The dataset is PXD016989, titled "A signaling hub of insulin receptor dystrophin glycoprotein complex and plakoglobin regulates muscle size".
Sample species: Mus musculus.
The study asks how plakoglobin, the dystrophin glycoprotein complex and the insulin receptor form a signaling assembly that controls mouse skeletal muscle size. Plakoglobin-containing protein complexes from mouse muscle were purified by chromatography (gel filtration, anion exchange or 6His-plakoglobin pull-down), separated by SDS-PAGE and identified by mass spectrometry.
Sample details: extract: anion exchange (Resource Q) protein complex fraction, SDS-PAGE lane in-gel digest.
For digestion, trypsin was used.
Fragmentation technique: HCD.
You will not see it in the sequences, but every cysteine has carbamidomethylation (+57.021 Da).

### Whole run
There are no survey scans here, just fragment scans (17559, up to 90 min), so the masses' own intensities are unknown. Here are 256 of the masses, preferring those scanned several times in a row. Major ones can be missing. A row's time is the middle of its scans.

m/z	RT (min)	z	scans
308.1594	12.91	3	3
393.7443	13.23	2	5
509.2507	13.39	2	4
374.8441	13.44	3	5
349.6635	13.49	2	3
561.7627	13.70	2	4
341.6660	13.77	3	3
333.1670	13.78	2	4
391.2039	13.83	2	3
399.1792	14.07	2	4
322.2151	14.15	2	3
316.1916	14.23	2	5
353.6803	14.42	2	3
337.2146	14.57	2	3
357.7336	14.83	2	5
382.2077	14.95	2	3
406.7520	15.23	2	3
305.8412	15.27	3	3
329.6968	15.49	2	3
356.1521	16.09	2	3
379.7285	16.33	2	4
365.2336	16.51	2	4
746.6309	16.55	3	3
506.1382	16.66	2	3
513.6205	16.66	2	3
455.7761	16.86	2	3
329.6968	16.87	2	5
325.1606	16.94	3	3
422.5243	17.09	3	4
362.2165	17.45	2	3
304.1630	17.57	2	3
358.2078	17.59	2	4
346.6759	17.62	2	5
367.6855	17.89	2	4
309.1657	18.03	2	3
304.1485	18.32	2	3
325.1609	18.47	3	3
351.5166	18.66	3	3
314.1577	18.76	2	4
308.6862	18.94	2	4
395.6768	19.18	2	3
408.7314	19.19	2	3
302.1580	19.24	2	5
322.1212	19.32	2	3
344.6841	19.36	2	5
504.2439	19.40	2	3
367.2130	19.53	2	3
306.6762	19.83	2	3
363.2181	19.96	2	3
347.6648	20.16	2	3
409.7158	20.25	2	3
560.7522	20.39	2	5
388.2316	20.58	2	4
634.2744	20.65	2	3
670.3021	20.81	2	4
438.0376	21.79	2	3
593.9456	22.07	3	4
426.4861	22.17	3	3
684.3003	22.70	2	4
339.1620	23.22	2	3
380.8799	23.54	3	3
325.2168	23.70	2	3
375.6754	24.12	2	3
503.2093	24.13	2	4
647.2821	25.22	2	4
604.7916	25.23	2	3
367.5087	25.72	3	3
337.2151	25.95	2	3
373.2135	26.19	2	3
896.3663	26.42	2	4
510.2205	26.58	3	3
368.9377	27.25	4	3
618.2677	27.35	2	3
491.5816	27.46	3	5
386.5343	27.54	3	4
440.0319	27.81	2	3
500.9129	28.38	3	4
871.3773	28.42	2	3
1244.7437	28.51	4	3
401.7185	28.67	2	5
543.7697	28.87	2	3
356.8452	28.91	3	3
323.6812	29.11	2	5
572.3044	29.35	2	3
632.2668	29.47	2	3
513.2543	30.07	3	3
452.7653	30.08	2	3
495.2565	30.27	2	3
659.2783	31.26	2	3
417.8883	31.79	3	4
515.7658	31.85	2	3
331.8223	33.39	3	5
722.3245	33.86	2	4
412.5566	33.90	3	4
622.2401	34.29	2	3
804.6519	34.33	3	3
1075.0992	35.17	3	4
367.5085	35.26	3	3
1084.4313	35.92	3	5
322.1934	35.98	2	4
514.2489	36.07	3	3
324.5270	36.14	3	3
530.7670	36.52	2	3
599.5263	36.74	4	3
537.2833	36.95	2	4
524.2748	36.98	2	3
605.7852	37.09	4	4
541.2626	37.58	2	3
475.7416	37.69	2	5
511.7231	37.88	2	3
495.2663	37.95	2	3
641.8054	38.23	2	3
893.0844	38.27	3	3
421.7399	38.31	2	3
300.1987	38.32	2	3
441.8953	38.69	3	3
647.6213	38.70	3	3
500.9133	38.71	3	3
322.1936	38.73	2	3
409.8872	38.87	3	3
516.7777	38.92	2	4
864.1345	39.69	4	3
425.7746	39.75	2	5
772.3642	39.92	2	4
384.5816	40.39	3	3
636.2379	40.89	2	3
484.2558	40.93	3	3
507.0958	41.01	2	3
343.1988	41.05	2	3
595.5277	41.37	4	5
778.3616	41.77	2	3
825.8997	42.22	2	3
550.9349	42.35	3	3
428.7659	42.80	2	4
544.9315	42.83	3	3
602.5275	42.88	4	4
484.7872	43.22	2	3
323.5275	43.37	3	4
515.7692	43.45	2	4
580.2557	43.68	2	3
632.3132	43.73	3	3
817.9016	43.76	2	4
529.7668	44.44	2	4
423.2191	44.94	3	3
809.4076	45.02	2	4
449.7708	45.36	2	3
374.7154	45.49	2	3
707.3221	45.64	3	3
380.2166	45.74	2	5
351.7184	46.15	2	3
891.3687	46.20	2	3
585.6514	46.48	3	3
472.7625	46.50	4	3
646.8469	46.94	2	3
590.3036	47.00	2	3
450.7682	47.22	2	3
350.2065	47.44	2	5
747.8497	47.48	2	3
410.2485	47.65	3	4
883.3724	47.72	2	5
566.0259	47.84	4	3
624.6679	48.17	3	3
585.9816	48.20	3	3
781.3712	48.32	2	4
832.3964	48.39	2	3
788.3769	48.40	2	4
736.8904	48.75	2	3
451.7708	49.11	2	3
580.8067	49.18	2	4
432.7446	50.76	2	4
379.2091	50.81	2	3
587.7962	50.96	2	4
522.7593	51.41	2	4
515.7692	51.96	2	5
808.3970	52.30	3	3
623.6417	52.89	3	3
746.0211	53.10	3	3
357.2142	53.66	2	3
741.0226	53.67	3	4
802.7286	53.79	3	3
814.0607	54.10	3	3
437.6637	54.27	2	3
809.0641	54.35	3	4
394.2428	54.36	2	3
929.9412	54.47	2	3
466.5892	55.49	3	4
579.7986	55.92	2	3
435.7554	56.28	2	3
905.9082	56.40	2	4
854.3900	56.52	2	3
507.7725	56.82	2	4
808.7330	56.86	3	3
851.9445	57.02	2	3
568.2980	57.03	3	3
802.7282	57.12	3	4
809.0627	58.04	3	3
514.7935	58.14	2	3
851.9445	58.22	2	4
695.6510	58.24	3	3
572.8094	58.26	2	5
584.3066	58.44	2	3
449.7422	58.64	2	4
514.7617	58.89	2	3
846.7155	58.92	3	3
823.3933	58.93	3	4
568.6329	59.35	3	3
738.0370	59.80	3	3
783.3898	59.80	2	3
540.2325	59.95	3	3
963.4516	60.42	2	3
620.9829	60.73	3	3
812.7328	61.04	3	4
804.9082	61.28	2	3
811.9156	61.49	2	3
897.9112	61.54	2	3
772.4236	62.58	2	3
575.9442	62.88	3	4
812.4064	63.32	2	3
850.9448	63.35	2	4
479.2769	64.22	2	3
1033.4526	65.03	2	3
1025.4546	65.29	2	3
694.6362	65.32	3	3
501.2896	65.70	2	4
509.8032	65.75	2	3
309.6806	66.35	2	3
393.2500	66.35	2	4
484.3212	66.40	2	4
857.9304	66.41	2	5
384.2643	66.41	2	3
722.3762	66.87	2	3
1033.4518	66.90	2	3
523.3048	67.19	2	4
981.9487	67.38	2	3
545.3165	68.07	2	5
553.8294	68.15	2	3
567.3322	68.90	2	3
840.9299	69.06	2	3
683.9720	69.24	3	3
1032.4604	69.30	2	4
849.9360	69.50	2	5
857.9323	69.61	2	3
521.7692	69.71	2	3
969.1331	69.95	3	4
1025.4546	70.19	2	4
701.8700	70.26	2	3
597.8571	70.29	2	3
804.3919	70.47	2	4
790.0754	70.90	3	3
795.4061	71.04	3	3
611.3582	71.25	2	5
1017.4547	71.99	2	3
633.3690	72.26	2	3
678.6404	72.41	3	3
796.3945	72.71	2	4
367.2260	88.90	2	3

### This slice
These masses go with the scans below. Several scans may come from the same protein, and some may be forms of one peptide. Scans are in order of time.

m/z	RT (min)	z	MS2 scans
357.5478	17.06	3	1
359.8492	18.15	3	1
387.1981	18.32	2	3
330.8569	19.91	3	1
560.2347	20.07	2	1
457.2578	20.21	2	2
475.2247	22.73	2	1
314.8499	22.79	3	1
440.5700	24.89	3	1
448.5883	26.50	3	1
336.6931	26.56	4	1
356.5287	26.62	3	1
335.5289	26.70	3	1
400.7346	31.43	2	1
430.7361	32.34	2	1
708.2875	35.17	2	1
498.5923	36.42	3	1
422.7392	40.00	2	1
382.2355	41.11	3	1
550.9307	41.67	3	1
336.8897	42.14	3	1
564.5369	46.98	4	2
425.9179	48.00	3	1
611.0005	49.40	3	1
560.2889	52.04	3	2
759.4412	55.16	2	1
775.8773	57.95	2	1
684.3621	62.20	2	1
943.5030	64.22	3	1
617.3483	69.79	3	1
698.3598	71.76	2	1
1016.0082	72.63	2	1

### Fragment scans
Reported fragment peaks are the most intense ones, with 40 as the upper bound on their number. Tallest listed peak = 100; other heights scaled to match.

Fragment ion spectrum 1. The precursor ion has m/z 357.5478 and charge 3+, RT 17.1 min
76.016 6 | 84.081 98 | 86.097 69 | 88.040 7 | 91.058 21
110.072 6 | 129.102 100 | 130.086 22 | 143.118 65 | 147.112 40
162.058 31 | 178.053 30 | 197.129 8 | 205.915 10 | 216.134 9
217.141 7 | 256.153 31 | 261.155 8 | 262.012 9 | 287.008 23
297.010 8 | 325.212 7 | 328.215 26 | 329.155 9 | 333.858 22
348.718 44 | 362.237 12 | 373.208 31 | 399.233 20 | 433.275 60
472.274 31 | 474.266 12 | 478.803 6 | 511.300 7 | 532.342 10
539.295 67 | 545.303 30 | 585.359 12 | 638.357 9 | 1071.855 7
Peptide call: DGRPLVASKK, confident, 99%
From: Titin (Ttn, A2ASS6)
Labelled peaks: 84.081 = immonium K-17, 86.097 = immonium L/I, 88.040 = a1, 129.102 = y1-18, 130.086 = y1-17, 147.112 = y1, 217.141 = y4^2+, 329.155 = b3, 362.237 = y3, 433.275 = y4, 511.300 = a5, 532.342 = y5, 539.295 = b5, 638.357 = b6

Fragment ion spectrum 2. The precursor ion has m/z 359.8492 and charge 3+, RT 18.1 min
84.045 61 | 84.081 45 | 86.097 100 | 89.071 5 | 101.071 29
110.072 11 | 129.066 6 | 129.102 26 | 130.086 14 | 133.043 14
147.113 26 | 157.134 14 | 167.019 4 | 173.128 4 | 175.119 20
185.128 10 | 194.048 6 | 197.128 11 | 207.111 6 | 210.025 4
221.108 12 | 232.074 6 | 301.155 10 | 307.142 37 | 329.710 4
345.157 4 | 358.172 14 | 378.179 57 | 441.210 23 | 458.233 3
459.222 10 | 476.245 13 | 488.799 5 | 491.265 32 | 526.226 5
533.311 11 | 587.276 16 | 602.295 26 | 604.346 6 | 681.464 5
Peptide call: KGDGTQLACK, confident, 99%
From: Titin (Ttn, A2ASS6)
Labelled peaks: 84.045 = immonium Q-17, 84.081 = immonium K-17, 86.097 = immonium L/I, 101.071 = immonium Q, 129.102 = y1-18, 130.086 = y1-17, 133.043 = immonium C(cam), 147.113 = y1, 157.134 = internal LA-28, 185.128 = internal LA, 221.108 = b5-18^2+, 232.074 = internal AC, 301.155 = b3, 307.142 = y2, 345.157 = internal LAC, 358.172 = b4, 378.179 = y3, 441.210 = b5-18, 459.222 = b5, 491.265 = y4, 587.276 = b6, 602.295 = y5-17

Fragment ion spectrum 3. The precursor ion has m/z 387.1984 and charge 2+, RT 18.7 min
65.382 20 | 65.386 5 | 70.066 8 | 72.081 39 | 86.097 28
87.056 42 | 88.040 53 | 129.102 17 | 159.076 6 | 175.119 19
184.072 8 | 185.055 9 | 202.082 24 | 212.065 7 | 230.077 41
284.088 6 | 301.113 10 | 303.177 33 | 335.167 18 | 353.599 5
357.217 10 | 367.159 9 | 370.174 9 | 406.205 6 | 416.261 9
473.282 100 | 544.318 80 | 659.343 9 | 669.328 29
Peptide call: NDAGIQR, confident, 99%
From: Titin (Ttn, A2ASS6)
Labelled peaks: 86.097 = immonium L/I, 87.056 = a1, 88.040 = immonium D, 175.119 = y1, 202.082 = a2, 212.065 = b2-18, 230.077 = b2, 284.088 = b3-17, 301.113 = b3, 303.177 = y2, 416.261 = y3, 473.282 = y4, 544.318 = y5, 659.343 = y6

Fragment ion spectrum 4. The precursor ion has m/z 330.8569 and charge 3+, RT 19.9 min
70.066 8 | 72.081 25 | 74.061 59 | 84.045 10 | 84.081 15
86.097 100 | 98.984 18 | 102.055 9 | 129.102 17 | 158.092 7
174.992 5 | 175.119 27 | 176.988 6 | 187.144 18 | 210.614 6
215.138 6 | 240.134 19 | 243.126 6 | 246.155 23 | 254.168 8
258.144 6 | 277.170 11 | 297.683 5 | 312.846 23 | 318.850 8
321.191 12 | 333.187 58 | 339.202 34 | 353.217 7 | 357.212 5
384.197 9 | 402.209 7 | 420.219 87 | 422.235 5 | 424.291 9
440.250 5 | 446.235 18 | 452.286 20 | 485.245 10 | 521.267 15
Peptide call: K[+27.9949]VTITWSK, doubtful, 30%; KVT[+27.9949]ITWSK, doubtful, 20%; [+27.9949]-KVTITWSK, doubtful, 15%; none of these, doubtful, 35%
From: Titin (Ttn, A2ASS6), if the peptide is right
Labelled peaks, assuming the first: 72.081 = immonium V, 74.061 = y1^2+, 84.081 = immonium K-17, 86.097 = immonium L/I, 129.102 = a1, 187.144 = internal TI-28, 210.614 = y3^2+, 215.138 = internal TI, 277.170 = b5-18^2+, 339.202 = b3-18, 357.212 = b3, 402.209 = y3-18, 420.219 = y3, 452.286 = b4-18, 521.267 = y4

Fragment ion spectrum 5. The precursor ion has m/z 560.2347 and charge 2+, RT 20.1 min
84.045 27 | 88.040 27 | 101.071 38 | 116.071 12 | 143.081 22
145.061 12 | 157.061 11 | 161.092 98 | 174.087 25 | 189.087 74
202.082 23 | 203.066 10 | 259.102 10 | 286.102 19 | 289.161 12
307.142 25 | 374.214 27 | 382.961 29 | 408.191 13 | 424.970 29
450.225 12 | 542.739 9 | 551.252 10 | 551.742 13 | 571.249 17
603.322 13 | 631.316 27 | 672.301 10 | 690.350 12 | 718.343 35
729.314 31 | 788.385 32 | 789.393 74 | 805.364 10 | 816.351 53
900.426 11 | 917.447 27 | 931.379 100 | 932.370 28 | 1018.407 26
Peptide call: TSDSGTYTCK, confident, 99%
From: Titin (Ttn, A2ASS6)
Labelled peaks: 88.040 = immonium D, 145.061 = internal SG, 161.092 = a2, 189.087 = b2, 203.066 = internal SD, 286.102 = b3-18, 307.142 = y2, 408.191 = y3, 571.249 = y4, 672.301 = y5, 729.314 = y6, 816.351 = y7, 931.379 = y8, 1018.407 = y9

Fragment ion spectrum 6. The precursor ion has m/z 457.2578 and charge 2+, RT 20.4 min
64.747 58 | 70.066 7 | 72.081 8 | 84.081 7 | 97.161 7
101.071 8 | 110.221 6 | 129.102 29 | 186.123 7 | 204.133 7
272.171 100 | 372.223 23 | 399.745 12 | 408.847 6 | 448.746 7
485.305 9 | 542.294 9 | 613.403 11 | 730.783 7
Peptide call: DGQKLPAGK, confident, 99%
From: Titin (Ttn, A2ASS6)
Labelled peaks: 70.066 = immonium P, 84.081 = immonium K-17, 101.071 = immonium Q, 129.102 = y1-18, 186.123 = y2-18, 204.133 = y2, 372.223 = y4, 399.745 = y8^2+, 448.746 = parent-17^2+, 485.305 = y5, 542.294 = b5, 613.403 = y6

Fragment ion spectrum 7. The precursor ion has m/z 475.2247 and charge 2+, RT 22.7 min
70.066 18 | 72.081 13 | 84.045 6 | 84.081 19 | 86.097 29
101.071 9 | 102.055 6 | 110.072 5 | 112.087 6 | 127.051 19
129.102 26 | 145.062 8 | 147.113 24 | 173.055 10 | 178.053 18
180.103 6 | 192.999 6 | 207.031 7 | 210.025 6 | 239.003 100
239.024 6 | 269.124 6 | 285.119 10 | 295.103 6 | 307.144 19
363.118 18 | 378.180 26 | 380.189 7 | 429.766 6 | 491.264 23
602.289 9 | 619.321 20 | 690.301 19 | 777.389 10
Relative to scan 2, the neutral mass is about 128.09 Da lighter. Shared peaks include that scan's y1, y2, y3 and y4.
Peptide call: GDGTQLACK, confident, 99%
From: Titin (Ttn, A2ASS6)
Labelled peaks: 84.045 = immonium Q-17, 84.081 = immonium K-17, 86.097 = immonium L/I, 101.071 = immonium Q, 129.102 = y1-18, 145.062 = a2, 147.113 = y1, 173.055 = b2, 307.144 = y2, 378.180 = y3, 491.264 = y4, 619.321 = y5, 777.389 = y7

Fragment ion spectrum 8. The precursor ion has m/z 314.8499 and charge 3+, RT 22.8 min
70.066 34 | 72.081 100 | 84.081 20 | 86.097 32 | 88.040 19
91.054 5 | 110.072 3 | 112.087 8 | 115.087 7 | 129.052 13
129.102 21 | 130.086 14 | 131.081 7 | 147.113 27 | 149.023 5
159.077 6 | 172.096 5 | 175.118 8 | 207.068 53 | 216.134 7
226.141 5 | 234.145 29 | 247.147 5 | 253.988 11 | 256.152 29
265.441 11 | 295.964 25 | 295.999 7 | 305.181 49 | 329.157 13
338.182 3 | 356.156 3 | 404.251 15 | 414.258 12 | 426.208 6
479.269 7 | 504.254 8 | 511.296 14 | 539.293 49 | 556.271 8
Relative to scan 1, the neutral mass is about 128.09 Da lighter. Recurring here: that scan's b3, b5 and y1. Shifted by that mass: that scan's y3 to 234.145 (y2 here), y4 to 305.181 (y3 here), y5 to 404.251 (y4 here).
Peptide call: DGRPLVASK, confident, 99%
From: Titin (Ttn, A2ASS6)
Labelled peaks: 70.066 = immonium P, 72.081 = immonium V, 84.081 = immonium K-17, 86.097 = immonium L/I, 88.040 = a1, 112.087 = immonium R-17, 129.102 = y1-18, 130.086 = y1-17, 131.081 = internal AS-28, 147.113 = y1, 159.077 = internal AS, 216.134 = y2-18, 234.145 = y2, 305.181 = y3, 329.157 = b3, 404.251 = y4, 414.258 = y8^2+, 426.208 = b4, 511.296 = a5, 539.293 = b5

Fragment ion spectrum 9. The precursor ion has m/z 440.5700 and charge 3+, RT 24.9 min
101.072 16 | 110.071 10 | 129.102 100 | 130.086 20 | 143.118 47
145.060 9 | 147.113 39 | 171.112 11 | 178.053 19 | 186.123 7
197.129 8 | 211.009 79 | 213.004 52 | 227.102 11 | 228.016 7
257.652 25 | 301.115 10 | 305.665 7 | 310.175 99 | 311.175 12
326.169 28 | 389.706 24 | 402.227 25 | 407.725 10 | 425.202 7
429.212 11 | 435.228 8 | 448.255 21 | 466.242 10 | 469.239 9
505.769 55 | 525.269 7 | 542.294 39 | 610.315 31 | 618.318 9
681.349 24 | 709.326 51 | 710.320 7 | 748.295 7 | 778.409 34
Compared with scan 6, the neutral mass is about 406.19 Da heavier. The peaks in common include that scan's b5. Moved by the same mass: scan 6's y2 to 610.315 (y5 here), y4 to 778.409 (y7 here).
Peptide call: DGQKLPAGKDYK, confident, 99%
From: Titin (Ttn, A2ASS6)
Labelled peaks: 101.072 = immonium Q, 129.102 = y1-18, 130.086 = y1-17, 145.060 = a2, 147.113 = y1, 186.123 = internal GK, 301.115 = b3, 305.665 = y5^2+, 310.175 = y2, 311.175 = b6-18^2+, 389.706 = y7^2+, 402.227 = y11^3+, 425.202 = y3, 429.212 = b4, 448.255 = b9^2+, 469.239 = internal PAGKD, 505.769 = b10^2+, 525.269 = b5-17, 542.294 = b5, 610.315 = y5, 681.349 = y6, 778.409 = y7

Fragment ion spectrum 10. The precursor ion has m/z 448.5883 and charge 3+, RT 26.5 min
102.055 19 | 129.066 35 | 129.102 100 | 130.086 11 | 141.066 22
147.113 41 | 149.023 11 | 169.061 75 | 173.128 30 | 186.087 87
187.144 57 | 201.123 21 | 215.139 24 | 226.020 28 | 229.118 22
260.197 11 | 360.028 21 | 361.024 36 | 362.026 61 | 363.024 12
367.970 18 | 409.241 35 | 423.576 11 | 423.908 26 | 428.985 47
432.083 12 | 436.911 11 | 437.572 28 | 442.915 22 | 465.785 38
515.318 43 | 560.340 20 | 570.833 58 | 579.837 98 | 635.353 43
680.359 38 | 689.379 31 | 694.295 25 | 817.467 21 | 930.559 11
Peptide call: GQEVIKEDGKIK, confident, 99%
From: Titin (Ttn, A2ASS6)
Labelled peaks: 102.055 = immonium E, 129.102 = y1-18, 130.086 = y1-17, 147.113 = y1, 169.061 = b2-17, 186.087 = b2, 201.123 = internal EV-28, 229.118 = internal EV, 260.197 = y2, 409.241 = y7^2+, 442.915 = parent-17^3+, 465.785 = y8^2+, 515.318 = y9^2+, 560.340 = y5, 570.833 = y10-18^2+, 579.837 = y10^2+, 635.353 = y11-17^2+, 689.379 = y6, 817.467 = y7, 930.559 = y8

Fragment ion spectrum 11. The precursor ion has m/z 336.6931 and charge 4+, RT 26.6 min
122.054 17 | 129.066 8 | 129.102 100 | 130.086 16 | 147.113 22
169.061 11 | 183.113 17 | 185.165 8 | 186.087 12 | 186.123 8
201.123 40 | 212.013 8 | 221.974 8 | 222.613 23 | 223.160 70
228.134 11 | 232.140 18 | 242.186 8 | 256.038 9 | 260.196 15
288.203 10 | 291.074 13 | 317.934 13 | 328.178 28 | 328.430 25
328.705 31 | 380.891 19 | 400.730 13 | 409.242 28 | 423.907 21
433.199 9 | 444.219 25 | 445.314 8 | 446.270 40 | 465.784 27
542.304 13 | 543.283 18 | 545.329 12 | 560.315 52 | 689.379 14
Same neutral mass as scan 10, in a different charge state and at about the same time. Recurring here: that scan's b2, y1, y2, y6, y7^2+ and y8^2+.
Peptide call: GQEVIKEDGKIK, confident, 99%
From: Titin (Ttn, A2ASS6)
Labelled peaks: 129.102 = y1-18, 130.086 = y1-17, 147.113 = y1, 169.061 = b2-17, 186.087 = b2, 223.160 = y4^2+, 242.186 = y2-18, 260.196 = y2, 400.730 = y7-17^2+, 409.242 = y7^2+, 445.314 = y4, 465.784 = y8^2+, 689.379 = y6

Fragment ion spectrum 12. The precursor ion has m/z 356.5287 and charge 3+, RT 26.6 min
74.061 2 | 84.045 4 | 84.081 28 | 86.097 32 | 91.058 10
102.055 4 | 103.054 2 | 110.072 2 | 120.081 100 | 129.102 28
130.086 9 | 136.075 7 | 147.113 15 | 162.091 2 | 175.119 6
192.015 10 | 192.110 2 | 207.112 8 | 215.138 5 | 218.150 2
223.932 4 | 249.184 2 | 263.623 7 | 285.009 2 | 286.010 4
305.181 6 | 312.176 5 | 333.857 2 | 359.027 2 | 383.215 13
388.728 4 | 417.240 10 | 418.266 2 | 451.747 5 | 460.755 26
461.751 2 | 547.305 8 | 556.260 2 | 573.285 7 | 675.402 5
Peptide call: FSGTKEISAK, confident, 99%
From: Titin (Ttn, A2ASS6)
Labelled peaks: 74.061 = y1^2+, 84.045 = immonium E-18, 84.081 = immonium K-17, 86.097 = immonium L/I, 102.055 = immonium E, 120.081 = immonium F, 129.102 = y1-18, 130.086 = y1-17, 147.113 = y1, 207.112 = a2, 218.150 = y2, 305.181 = y3, 388.728 = y7^2+, 417.240 = y8^2+, 418.266 = y4, 451.747 = y9-18^2+, 460.755 = y9^2+, 547.305 = y5, 675.402 = y6

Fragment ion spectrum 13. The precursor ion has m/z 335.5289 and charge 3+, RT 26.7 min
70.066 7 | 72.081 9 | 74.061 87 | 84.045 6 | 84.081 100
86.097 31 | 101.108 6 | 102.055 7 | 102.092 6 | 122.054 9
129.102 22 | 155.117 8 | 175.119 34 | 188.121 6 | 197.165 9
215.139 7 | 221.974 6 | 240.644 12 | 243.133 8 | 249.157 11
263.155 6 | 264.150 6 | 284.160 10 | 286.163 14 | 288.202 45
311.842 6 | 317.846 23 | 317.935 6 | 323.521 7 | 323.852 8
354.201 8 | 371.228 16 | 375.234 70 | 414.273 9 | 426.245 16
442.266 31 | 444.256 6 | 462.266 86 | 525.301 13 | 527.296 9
Peptide call: KIEATSSLR, confident, 99%
From: Titin (Ttn, A2ASS6)
Labelled peaks: 74.061 = immonium T, 84.045 = immonium E-18, 84.081 = immonium K-17, 86.097 = immonium L/I, 101.108 = a1, 102.055 = immonium E, 175.119 = y1, 188.121 = y3^2+, 215.139 = internal IE-28, 243.133 = internal IE, 263.155 = b5-18^2+, 288.202 = y2, 354.201 = b3-17, 371.228 = b3, 375.234 = y3, 414.273 = a4, 442.266 = b4, 444.256 = y4-18, 462.266 = y4, 525.301 = b5-18

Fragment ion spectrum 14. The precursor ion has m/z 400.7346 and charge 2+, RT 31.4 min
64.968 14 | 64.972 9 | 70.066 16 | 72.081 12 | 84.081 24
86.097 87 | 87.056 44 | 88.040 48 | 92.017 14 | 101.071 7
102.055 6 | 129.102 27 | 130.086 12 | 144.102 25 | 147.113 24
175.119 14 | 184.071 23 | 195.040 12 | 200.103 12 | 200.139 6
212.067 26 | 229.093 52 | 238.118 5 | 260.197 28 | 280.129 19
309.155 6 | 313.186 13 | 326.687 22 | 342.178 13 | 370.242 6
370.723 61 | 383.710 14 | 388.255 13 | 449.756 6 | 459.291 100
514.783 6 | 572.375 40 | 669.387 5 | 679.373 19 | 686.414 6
Peptide call: NNIAQLK, confident, 99%
From: Titin (Ttn, A2ASS6)
Labelled peaks: 84.081 = immonium K-17, 86.097 = immonium L/I, 87.056 = a1, 101.071 = immonium Q, 129.102 = y1-18, 130.086 = y1-17, 147.113 = y1, 200.103 = internal AQ, 212.067 = b2-17, 229.093 = b2, 260.197 = y2, 313.186 = internal IAQ, 342.178 = b3, 370.242 = y3-18, 388.255 = y3, 459.291 = y4, 572.375 = y5, 669.387 = y6-17, 686.414 = y6

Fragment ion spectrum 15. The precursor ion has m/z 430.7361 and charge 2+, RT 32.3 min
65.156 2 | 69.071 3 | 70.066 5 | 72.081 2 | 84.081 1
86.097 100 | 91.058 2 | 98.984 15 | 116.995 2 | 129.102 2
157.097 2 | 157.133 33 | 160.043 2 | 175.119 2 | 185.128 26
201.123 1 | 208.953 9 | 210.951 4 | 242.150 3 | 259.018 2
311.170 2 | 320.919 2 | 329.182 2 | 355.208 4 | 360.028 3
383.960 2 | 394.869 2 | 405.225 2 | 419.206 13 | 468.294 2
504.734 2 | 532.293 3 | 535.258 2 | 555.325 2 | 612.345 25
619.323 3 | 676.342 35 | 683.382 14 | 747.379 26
Peptide call: IAGSLPM[+15.9949]R, confident, 99%
From: Titin (Ttn, A2ASS6)
Labelled peaks: 70.066 = immonium P, 86.097 = immonium L/I, 157.133 = a2, 175.119 = y1, 185.128 = b2, 201.123 = internal SL, 242.150 = b3, 311.170 = b4-18, 329.182 = b4, 355.208 = y3-64, 419.206 = y3, 468.294 = y4-64, 532.293 = y4, 555.325 = y5-64, 612.345 = y6-64, 619.323 = y5, 676.342 = y6, 683.382 = y7-64, 747.379 = y7

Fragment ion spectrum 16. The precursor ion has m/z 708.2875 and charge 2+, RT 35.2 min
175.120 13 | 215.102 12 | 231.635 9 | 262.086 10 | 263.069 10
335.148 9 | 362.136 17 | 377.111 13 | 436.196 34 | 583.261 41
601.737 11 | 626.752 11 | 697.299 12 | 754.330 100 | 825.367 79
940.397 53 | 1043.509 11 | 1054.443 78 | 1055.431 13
Peptide call: VDM[+15.9949]NDAGNFTCR, confident, 99%
From: Titin (Ttn, A2ASS6)
Labelled peaks: 175.120 = y1, 215.102 = b2, 262.086 = internal M[+15.9949]N, 263.069 = internal DM[+15.9949], 335.148 = y2, 362.136 = b3, 377.111 = internal DM[+15.9949]N, 436.196 = y3, 583.261 = y4, 697.299 = y5, 754.330 = y6, 825.367 = y7, 940.397 = y8, 1054.443 = y9

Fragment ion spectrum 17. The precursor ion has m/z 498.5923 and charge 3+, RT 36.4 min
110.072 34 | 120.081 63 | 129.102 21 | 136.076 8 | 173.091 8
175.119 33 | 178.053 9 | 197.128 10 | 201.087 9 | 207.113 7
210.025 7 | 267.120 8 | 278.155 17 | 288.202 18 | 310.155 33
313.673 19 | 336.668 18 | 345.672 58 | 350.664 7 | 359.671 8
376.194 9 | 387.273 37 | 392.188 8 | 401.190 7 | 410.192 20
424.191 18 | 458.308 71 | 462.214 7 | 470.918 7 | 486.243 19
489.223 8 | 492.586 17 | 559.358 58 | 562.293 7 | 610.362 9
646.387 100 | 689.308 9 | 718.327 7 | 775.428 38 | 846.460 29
Peptide call: HKM[+15.9949]SFAESTAVLR as its M+1 isotope, fairly confident, 95%
From: Titin (Ttn, A2ASS6)
Labelled peaks: 110.072 = immonium H, 120.081 = immonium F, 173.091 = internal TA, 175.119 = y1, 201.087 = internal AE, 288.202 = y2, 350.664 = b6-18^2+, 359.671 = b6^2+, 387.273 = y3, 424.191 = b7^2+, 458.308 = y4, 492.586 = parent-17^3+, 559.358 = y5, 646.387 = y6, 718.327 = b6, 775.428 = y7, 846.460 = y8

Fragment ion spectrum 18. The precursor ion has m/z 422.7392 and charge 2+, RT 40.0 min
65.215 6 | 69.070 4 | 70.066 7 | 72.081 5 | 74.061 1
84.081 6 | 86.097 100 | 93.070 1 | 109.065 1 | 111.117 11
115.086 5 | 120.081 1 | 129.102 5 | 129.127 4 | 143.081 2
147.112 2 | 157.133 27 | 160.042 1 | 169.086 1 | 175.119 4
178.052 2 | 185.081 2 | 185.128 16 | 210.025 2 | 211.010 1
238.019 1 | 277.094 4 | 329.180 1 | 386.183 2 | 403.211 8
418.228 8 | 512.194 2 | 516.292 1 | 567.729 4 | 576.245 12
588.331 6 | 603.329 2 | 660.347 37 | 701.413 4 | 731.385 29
Relative to scan 15, this peptide measures about 15.99 Da lighter. Shared peaks include that scan's b2, b4 and y1. Shifted by that mass: that scan's y3 to 403.211, y4 to 516.292, y5 to 603.329, y6 to 660.347, y7 to 731.385.
Peptide call: IAGSLPMR, confident, 99%
From: Titin (Ttn, A2ASS6)
Labelled peaks: 70.066 = immonium P, 86.097 = immonium L/I, 157.133 = a2, 175.119 = y1, 185.128 = b2, 329.180 = b4, 386.183 = y3-17, 403.211 = y3, 516.292 = y4, 603.329 = y5, 660.347 = y6, 731.385 = y7

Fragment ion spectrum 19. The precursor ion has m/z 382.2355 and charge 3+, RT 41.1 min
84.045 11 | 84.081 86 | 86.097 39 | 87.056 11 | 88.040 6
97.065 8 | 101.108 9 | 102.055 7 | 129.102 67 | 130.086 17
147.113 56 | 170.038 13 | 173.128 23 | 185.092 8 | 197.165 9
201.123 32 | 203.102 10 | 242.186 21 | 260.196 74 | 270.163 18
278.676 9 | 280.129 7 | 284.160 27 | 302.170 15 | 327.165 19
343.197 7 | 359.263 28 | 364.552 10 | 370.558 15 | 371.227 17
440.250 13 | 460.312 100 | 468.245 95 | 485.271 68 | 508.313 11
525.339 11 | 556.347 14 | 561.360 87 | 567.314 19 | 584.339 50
Peptide call: KIENVTTVLK, confident, 99%
From: Titin (Ttn, A2ASS6)
Labelled peaks: 84.045 = immonium E-18, 84.081 = immonium K-17, 86.097 = immonium L/I, 87.056 = immonium N, 101.108 = a1, 102.055 = immonium E, 129.102 = y1-18, 130.086 = y1-17, 147.113 = y1, 173.128 = internal VT-28, 185.092 = internal TT-18, 201.123 = internal VT, 203.102 = internal TT, 242.186 = b2, 260.196 = y2, 284.160 = b5-17^2+, 302.170 = internal VTT, 343.197 = b6^2+, 359.263 = y3, 371.227 = b3, 460.312 = y4, 468.245 = b4-17, 485.271 = b4, 556.347 = a5, 561.360 = y5, 567.314 = b5-17, 584.339 = b5

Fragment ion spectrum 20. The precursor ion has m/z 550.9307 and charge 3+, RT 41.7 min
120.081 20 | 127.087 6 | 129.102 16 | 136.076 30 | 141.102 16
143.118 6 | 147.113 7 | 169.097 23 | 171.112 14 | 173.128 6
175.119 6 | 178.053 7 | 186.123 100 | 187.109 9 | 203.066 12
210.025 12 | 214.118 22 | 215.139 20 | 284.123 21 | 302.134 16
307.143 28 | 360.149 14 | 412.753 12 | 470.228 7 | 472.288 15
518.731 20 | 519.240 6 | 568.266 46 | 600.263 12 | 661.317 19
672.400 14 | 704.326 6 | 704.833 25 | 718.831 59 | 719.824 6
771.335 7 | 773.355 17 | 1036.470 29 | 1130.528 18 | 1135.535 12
Peptide call: NVDSVVGGACRLDCK as its M+1 isotope, fairly confident, 90%
From: Titin (Ttn, A2ASS6)
Labelled peaks: 129.102 = y1-18, 147.113 = y1, 169.097 = internal SV-18, 186.123 = a2, 187.109 = internal SV, 203.066 = internal DS, 214.118 = b2, 284.123 = internal VDS-18, 302.134 = internal VDS, 307.143 = y2, 518.731 = y9^2+, 568.266 = y10^2+, 661.317 = y12^2+, 718.831 = y13^2+, 1036.470 = y9, 1135.535 = y10

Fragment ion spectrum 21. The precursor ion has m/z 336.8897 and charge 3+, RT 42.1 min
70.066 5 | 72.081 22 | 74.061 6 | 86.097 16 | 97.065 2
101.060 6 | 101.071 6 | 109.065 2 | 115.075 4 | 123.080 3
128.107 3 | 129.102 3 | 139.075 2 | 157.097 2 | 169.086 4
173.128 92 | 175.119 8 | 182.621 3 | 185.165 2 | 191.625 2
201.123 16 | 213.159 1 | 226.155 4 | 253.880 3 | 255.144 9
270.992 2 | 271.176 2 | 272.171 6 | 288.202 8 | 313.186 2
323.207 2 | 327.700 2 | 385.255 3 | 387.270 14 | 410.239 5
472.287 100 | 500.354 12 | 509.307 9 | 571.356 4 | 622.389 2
Peptide call: KPSPVLVLR, confident, 99%
From: Titin (Ttn, A2ASS6)
Labelled peaks: 70.066 = immonium P, 72.081 = immonium V, 86.097 = immonium L/I, 157.097 = b3^2+, 175.119 = y1, 226.155 = b2, 271.176 = y2-17, 288.202 = y2, 313.186 = b3, 387.270 = y3, 410.239 = b4, 500.354 = y4, 509.307 = b5, 622.389 = b6

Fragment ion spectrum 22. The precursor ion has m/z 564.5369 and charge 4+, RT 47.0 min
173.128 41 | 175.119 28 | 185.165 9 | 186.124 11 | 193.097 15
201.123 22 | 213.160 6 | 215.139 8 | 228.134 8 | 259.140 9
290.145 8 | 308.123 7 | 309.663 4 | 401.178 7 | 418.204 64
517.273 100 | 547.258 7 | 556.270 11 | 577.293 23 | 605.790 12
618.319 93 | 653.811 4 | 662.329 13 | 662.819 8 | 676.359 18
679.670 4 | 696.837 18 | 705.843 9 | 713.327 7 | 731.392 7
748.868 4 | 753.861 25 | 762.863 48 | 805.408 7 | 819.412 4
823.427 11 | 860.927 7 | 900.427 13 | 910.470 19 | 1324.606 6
Peptide call: VTDADNKHSLELSNLTVQDR, confident, 99%
From: Titin (Ttn, A2ASS6)
Labelled peaks: 173.128 = a2, 175.119 = y1, 201.123 = b2, 215.139 = internal LT, 228.134 = internal NL, 259.140 = y4^2+, 290.145 = y2, 309.663 = y5^2+, 401.178 = y3-17, 418.204 = y3, 517.273 = y4, 605.790 = b11^2+, 618.319 = y5, 653.811 = b12-17^2+, 662.329 = b12^2+, 696.837 = b13-18^2+, 705.843 = b13^2+, 753.861 = b14-18^2+, 762.863 = b14^2+, 819.412 = b15^2+, 860.927 = b16-18^2+, 910.470 = b17-18^2+

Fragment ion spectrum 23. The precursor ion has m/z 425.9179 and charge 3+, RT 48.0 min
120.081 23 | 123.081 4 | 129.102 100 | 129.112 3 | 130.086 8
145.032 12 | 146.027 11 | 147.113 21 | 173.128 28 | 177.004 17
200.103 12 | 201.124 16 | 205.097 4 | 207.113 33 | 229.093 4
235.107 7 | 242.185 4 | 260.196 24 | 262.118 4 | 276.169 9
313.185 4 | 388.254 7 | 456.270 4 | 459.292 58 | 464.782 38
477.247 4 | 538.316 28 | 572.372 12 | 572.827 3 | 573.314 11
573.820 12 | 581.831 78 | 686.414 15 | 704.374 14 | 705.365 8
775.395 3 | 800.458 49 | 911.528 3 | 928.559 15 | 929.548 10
Compared with scan 14, the neutral mass is about 475.28 Da heavier. Recurring here: scan 14's y1, y2, y3, y4, y5 and y6. Shifted by that mass: scan 14's b2 to 704.374 (b6 here).
Peptide call: ISFKNNIAQLK, confident, 99%
From: Titin (Ttn, A2ASS6)
Labelled peaks: 120.081 = immonium F, 129.102 = y1-18, 130.086 = y1-17, 147.113 = y1, 173.128 = a2, 200.103 = internal AQ, 201.124 = b2, 207.113 = internal SF-28, 229.093 = internal NN, 235.107 = internal SF, 242.185 = y2-18, 260.196 = y2, 276.169 = internal FK, 313.185 = internal IAQ, 388.254 = y3, 456.270 = y8-17^2+, 459.292 = y4, 464.782 = y8^2+, 477.247 = internal SFKN, 538.316 = y9^2+, 572.372 = y5, 572.827 = y10-18^2+, 581.831 = y10^2+, 686.414 = y6, 704.374 = b6, 800.458 = y7, 911.528 = y8-17, 928.559 = y8

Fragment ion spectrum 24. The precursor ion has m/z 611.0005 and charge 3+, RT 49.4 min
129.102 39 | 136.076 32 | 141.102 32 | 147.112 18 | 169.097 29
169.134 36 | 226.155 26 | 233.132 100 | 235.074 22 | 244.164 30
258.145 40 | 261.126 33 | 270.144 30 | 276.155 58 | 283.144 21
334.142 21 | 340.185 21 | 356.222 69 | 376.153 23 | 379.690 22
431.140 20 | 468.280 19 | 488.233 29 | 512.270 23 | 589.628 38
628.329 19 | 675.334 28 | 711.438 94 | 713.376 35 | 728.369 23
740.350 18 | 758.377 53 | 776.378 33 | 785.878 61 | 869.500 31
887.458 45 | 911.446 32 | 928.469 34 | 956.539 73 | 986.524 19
Peptide call: PATLEYTVSGTPELKPK, confident, 99%
From: Titin (Ttn, A2ASS6)
Labelled peaks: 129.102 = y1-18, 136.076 = immonium Y, 141.102 = a2, 147.112 = y1, 169.097 = b2, 226.155 = y2-18, 244.164 = y2, 270.144 = b3, 340.185 = internal PEL, 356.222 = y6^2+, 468.280 = internal PELK, 512.270 = b5, 675.334 = b6, 711.438 = y6, 758.377 = b7-18, 776.378 = b7, 869.500 = y8, 956.539 = y9

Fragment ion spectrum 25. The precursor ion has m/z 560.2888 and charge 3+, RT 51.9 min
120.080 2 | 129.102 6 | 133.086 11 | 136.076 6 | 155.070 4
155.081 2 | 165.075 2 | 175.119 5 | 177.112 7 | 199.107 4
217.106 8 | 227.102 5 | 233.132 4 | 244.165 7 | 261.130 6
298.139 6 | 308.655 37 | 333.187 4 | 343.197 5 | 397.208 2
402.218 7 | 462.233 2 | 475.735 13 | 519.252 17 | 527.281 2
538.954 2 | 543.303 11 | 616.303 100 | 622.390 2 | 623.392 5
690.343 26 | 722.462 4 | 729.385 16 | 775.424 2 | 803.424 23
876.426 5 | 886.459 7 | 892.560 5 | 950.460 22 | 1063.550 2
Peptide call: KVDPSYLM[+15.9949]LPGESAR, confident, 99%
From: Titin (Ttn, A2ASS6)
Labelled peaks: 136.076 = immonium Y, 155.081 = internal PG, 175.119 = y1, 308.655 = y6^2+, 333.187 = y3, 343.197 = b3, 397.208 = internal LPGE, 402.218 = b7^2+, 462.233 = y4, 475.735 = b8^2+, 519.252 = y5, 527.281 = b5, 538.954 = parent-64^3+, 616.303 = y6, 690.343 = b6, 729.385 = y7, 803.424 = b7, 876.426 = y8, 886.459 = b8-64, 950.460 = b8, 1063.550 = b9

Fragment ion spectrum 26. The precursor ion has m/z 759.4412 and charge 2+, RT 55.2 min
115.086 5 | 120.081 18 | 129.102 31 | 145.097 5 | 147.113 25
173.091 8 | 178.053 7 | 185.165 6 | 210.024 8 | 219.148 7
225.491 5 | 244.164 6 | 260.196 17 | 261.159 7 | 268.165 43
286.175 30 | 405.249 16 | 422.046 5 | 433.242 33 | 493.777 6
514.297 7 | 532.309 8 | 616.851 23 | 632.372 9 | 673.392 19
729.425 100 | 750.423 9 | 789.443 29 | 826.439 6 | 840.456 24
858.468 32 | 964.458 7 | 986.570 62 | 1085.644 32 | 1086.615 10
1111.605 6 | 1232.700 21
Peptide call: ATIFVKEPPQFIK, confident, 99%
From: Titin (Ttn, A2ASS6)
Labelled peaks: 120.081 = immonium F, 129.102 = y1-18, 145.097 = a2, 147.113 = y1, 173.091 = b2, 260.196 = y2, 261.159 = internal IF, 268.165 = b3-18, 286.175 = b3, 405.249 = a4, 433.242 = b4, 493.777 = y8^2+, 514.297 = b5-18, 532.309 = b5, 616.851 = y10^2+, 632.372 = y5, 673.392 = y11^2+, 729.425 = y6, 750.423 = parent-18^2+, 789.443 = b7, 840.456 = y7-18, 858.468 = y7, 986.570 = y8, 1085.644 = y9, 1111.605 = b10, 1232.700 = y10

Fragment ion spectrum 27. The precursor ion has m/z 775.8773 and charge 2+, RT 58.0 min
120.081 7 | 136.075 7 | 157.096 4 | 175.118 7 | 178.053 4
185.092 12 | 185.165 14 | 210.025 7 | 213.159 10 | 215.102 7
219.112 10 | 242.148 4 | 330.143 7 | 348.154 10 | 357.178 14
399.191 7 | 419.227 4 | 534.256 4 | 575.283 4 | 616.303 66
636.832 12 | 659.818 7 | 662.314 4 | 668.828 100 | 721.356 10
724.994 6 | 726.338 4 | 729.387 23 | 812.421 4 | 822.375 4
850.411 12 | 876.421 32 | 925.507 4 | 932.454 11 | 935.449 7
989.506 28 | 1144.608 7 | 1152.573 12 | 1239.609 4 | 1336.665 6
Relative to scan 25, the neutral mass is about 128.10 Da lighter. The peaks in common include that scan's y1, y6, y7 and y8. Moved by the same mass: scan 25's b9 to 935.449 (b8 here).
Peptide call: VDPSYLM[+15.9949]LPGESAR, confident, 99%
From: Titin (Ttn, A2ASS6)
Labelled peaks: 136.075 = immonium Y, 157.096 = internal PS-28, 175.118 = y1, 185.092 = internal PS, 215.102 = b2, 330.143 = internal PSY-18, 348.154 = internal PSY, 399.191 = b4, 616.303 = y6, 636.832 = y12-64^2+, 659.818 = y12-18^2+, 668.828 = y12^2+, 721.356 = internal PSYLM[+15.9949]L, 726.338 = y13^2+, 729.387 = y7, 812.421 = y8-64, 822.375 = b7, 876.421 = y8, 925.507 = y9-64, 935.449 = b8, 989.506 = y9, 1152.573 = y10, 1239.609 = y11, 1336.665 = y12

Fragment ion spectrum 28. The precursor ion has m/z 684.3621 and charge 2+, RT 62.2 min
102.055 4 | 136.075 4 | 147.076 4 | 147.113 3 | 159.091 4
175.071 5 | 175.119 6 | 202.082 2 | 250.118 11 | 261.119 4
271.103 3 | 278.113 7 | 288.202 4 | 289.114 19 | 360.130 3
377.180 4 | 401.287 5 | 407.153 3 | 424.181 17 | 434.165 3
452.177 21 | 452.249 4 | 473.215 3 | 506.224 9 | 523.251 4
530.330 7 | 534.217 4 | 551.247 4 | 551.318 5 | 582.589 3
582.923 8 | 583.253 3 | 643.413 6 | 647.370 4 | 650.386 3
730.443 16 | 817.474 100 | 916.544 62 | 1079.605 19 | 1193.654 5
Peptide call: SSNYVSSLEILR, confident, 99%
From: Titin (Ttn, A2ASS6)
Labelled peaks: 102.055 = immonium E, 136.075 = immonium Y, 147.076 = a2, 175.071 = b2, 175.119 = y1, 202.082 = internal SN, 250.118 = internal NY-28, 261.119 = a3, 271.103 = b3-18, 278.113 = internal NY, 288.202 = y2, 289.114 = b3, 377.180 = internal NYV, 401.287 = y3, 424.181 = a4, 434.165 = b4-18, 452.177 = b4, 523.251 = a5, 530.330 = y4, 534.217 = b5-17, 551.247 = b5, 643.413 = y5, 730.443 = y6, 817.474 = y7, 916.544 = y8, 1079.605 = y9, 1193.654 = y10

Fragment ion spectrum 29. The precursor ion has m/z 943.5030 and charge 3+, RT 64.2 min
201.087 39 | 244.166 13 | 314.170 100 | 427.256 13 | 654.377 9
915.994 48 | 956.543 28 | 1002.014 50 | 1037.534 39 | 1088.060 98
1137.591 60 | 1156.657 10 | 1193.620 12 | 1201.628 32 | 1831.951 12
Peptide call: AELIQVTAGDPATLEYTVSGTPELKPK, fairly confident, 90%
From: Titin (Ttn, A2ASS6)
Labelled peaks: 201.087 = b2, 244.166 = y2, 314.170 = b3, 427.256 = b4, 654.377 = b6, 915.994 = y17^2+, 956.543 = y9, 1002.014 = y19^2+, 1037.534 = y20^2+, 1088.060 = y21^2+, 1137.591 = y22^2+, 1156.657 = y11, 1201.628 = y23^2+

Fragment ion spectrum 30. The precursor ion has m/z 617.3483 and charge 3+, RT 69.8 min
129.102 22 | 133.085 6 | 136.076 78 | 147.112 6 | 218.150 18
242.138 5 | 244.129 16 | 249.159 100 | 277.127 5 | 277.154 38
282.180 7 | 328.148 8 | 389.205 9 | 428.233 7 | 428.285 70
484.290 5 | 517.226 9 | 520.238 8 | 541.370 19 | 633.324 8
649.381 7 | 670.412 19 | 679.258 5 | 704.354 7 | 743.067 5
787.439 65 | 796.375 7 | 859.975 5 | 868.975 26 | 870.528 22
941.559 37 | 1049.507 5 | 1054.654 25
Peptide call: IYFEDKIASLEIPLAK, confident, 99%
From: Titin (Ttn, A2ASS6)
Labelled peaks: 129.102 = y1-18, 136.076 = immonium Y, 147.112 = y1, 218.150 = y2, 244.129 = internal DK, 249.159 = a2, 277.154 = b2, 282.180 = internal PLA, 428.285 = y4, 520.238 = internal FEDK, 541.370 = y5, 649.381 = y12^2+, 670.412 = y6, 787.439 = y14^2+, 796.375 = b6, 859.975 = y15-18^2+, 868.975 = y15^2+, 870.528 = y8, 941.559 = y9, 1054.654 = y10

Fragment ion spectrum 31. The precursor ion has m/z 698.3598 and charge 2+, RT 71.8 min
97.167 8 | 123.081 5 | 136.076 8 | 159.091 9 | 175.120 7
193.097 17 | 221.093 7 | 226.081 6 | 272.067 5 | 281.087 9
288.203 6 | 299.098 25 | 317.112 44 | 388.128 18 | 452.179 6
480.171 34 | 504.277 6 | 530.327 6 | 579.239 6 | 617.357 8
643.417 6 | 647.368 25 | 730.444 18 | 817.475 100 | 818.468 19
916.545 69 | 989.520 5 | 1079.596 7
Against scan 28, this peptide measures about 28.00 Da heavier. Recurring here: that scan's y1, y2, y4, y5, y6, y7, y8 and y9. Moved by the same mass: that scan's b3 to 317.112, b4 to 480.171, b5 to 579.239.
Peptide call: [+27.9949]-SSNYVSSLEILR, leaning, 75%; S[+27.9949]SNYVSSLEILR, doubtful, 5%; SS[+27.9949]NYVSSLEILR, doubtful, 5%
From: Titin (Ttn, A2ASS6)
Labelled peaks, assuming the first: 136.076 = immonium Y, 175.120 = y1, 288.203 = y2, 299.098 = b3-18, 317.112 = b3, 452.179 = a4, 480.171 = b4, 530.327 = y4, 579.239 = b5, 643.417 = y5, 730.444 = y6, 817.475 = y7, 916.545 = y8, 1079.596 = y9

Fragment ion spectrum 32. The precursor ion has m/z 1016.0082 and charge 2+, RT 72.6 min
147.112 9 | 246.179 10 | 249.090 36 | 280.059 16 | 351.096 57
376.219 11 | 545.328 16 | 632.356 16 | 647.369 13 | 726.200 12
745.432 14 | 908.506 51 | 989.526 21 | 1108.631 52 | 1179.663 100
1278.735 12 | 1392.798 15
Peptide call: M[+15.9949]TFENNVASLYLSGIEVK, confident, 99%
From: Titin (Ttn, A2ASS6)
Labelled peaks: 147.112 = y1, 246.179 = y2, 249.090 = b2, 545.328 = y5, 632.356 = y6, 745.432 = y7, 908.506 = y8, 1108.631 = y10, 1179.663 = y11, 1278.735 = y12, 1392.798 = y13

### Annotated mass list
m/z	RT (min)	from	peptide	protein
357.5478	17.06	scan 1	DGRPLVASKK	Ttn
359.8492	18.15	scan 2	KGDGTQLACK	Ttn
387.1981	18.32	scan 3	NDAGIQR	Ttn
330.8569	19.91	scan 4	K[+27.9949]VTITWSK (only a guess)	Ttn, if the peptide is right
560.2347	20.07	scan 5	TSDSGTYTCK	Ttn
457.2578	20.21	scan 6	DGQKLPAGK	Ttn
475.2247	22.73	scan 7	GDGTQLACK	Ttn
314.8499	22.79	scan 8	DGRPLVASK	Ttn
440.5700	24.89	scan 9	DGQKLPAGKDYK	Ttn
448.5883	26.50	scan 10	GQEVIKEDGKIK	Ttn
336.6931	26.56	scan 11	GQEVIKEDGKIK	Ttn
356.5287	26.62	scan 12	FSGTKEISAK	Ttn
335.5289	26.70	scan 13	KIEATSSLR	Ttn
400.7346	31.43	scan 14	NNIAQLK	Ttn
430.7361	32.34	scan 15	IAGSLPM[+15.9949]R	Ttn
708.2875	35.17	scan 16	VDM[+15.9949]NDAGNFTCR	Ttn
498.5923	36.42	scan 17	HKM[+15.9949]SFAESTAVLR as its M+1 isotope	Ttn
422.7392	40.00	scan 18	IAGSLPMR	Ttn
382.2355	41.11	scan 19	KIENVTTVLK	Ttn
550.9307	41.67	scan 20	NVDSVVGGACRLDCK as its M+1 isotope	Ttn
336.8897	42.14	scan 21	KPSPVLVLR	Ttn
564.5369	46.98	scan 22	VTDADNKHSLELSNLTVQDR	Ttn
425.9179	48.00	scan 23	ISFKNNIAQLK	Ttn
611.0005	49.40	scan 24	PATLEYTVSGTPELKPK	Ttn
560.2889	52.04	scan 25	KVDPSYLM[+15.9949]LPGESAR	Ttn
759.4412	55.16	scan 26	ATIFVKEPPQFIK	Ttn
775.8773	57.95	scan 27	VDPSYLM[+15.9949]LPGESAR	Ttn
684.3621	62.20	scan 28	SSNYVSSLEILR	Ttn
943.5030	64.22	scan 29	AELIQVTAGDPATLEYTVSGTPELKPK	Ttn
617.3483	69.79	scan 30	IYFEDKIASLEIPLAK	Ttn
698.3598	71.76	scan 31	[+27.9949]-SSNYVSSLEILR (site uncertain)	Ttn
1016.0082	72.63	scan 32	M[+15.9949]TFENNVASLYLSGIEVK	Ttn

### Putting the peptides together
- Scans 1, 2, 3, 5, 6, 7, 8, 9, 10, 11, 12, 13, 14, 15, 16, 17, 18, 19, 20, 21, 22, 23, 24, 25, 26, 27, 28, 29, 30, 31 and 32: 28 peptides of Titin (Ttn, A2ASS6). These scans cover residues 4394-4405, 4487-4506, 4568-4595, 4630-4644, 4848-4859, 4911-4937, 4941-4950, 4953-4963, 5009-5031, 5063-5074, 5158-5167, 5201-5210, 5234-5246, 5379-5387, 5422-5439, 5450-5456, 5490-5499, 5741-5762 and 5941-5950 of its 35213 residues. Scan 4 may belong here too.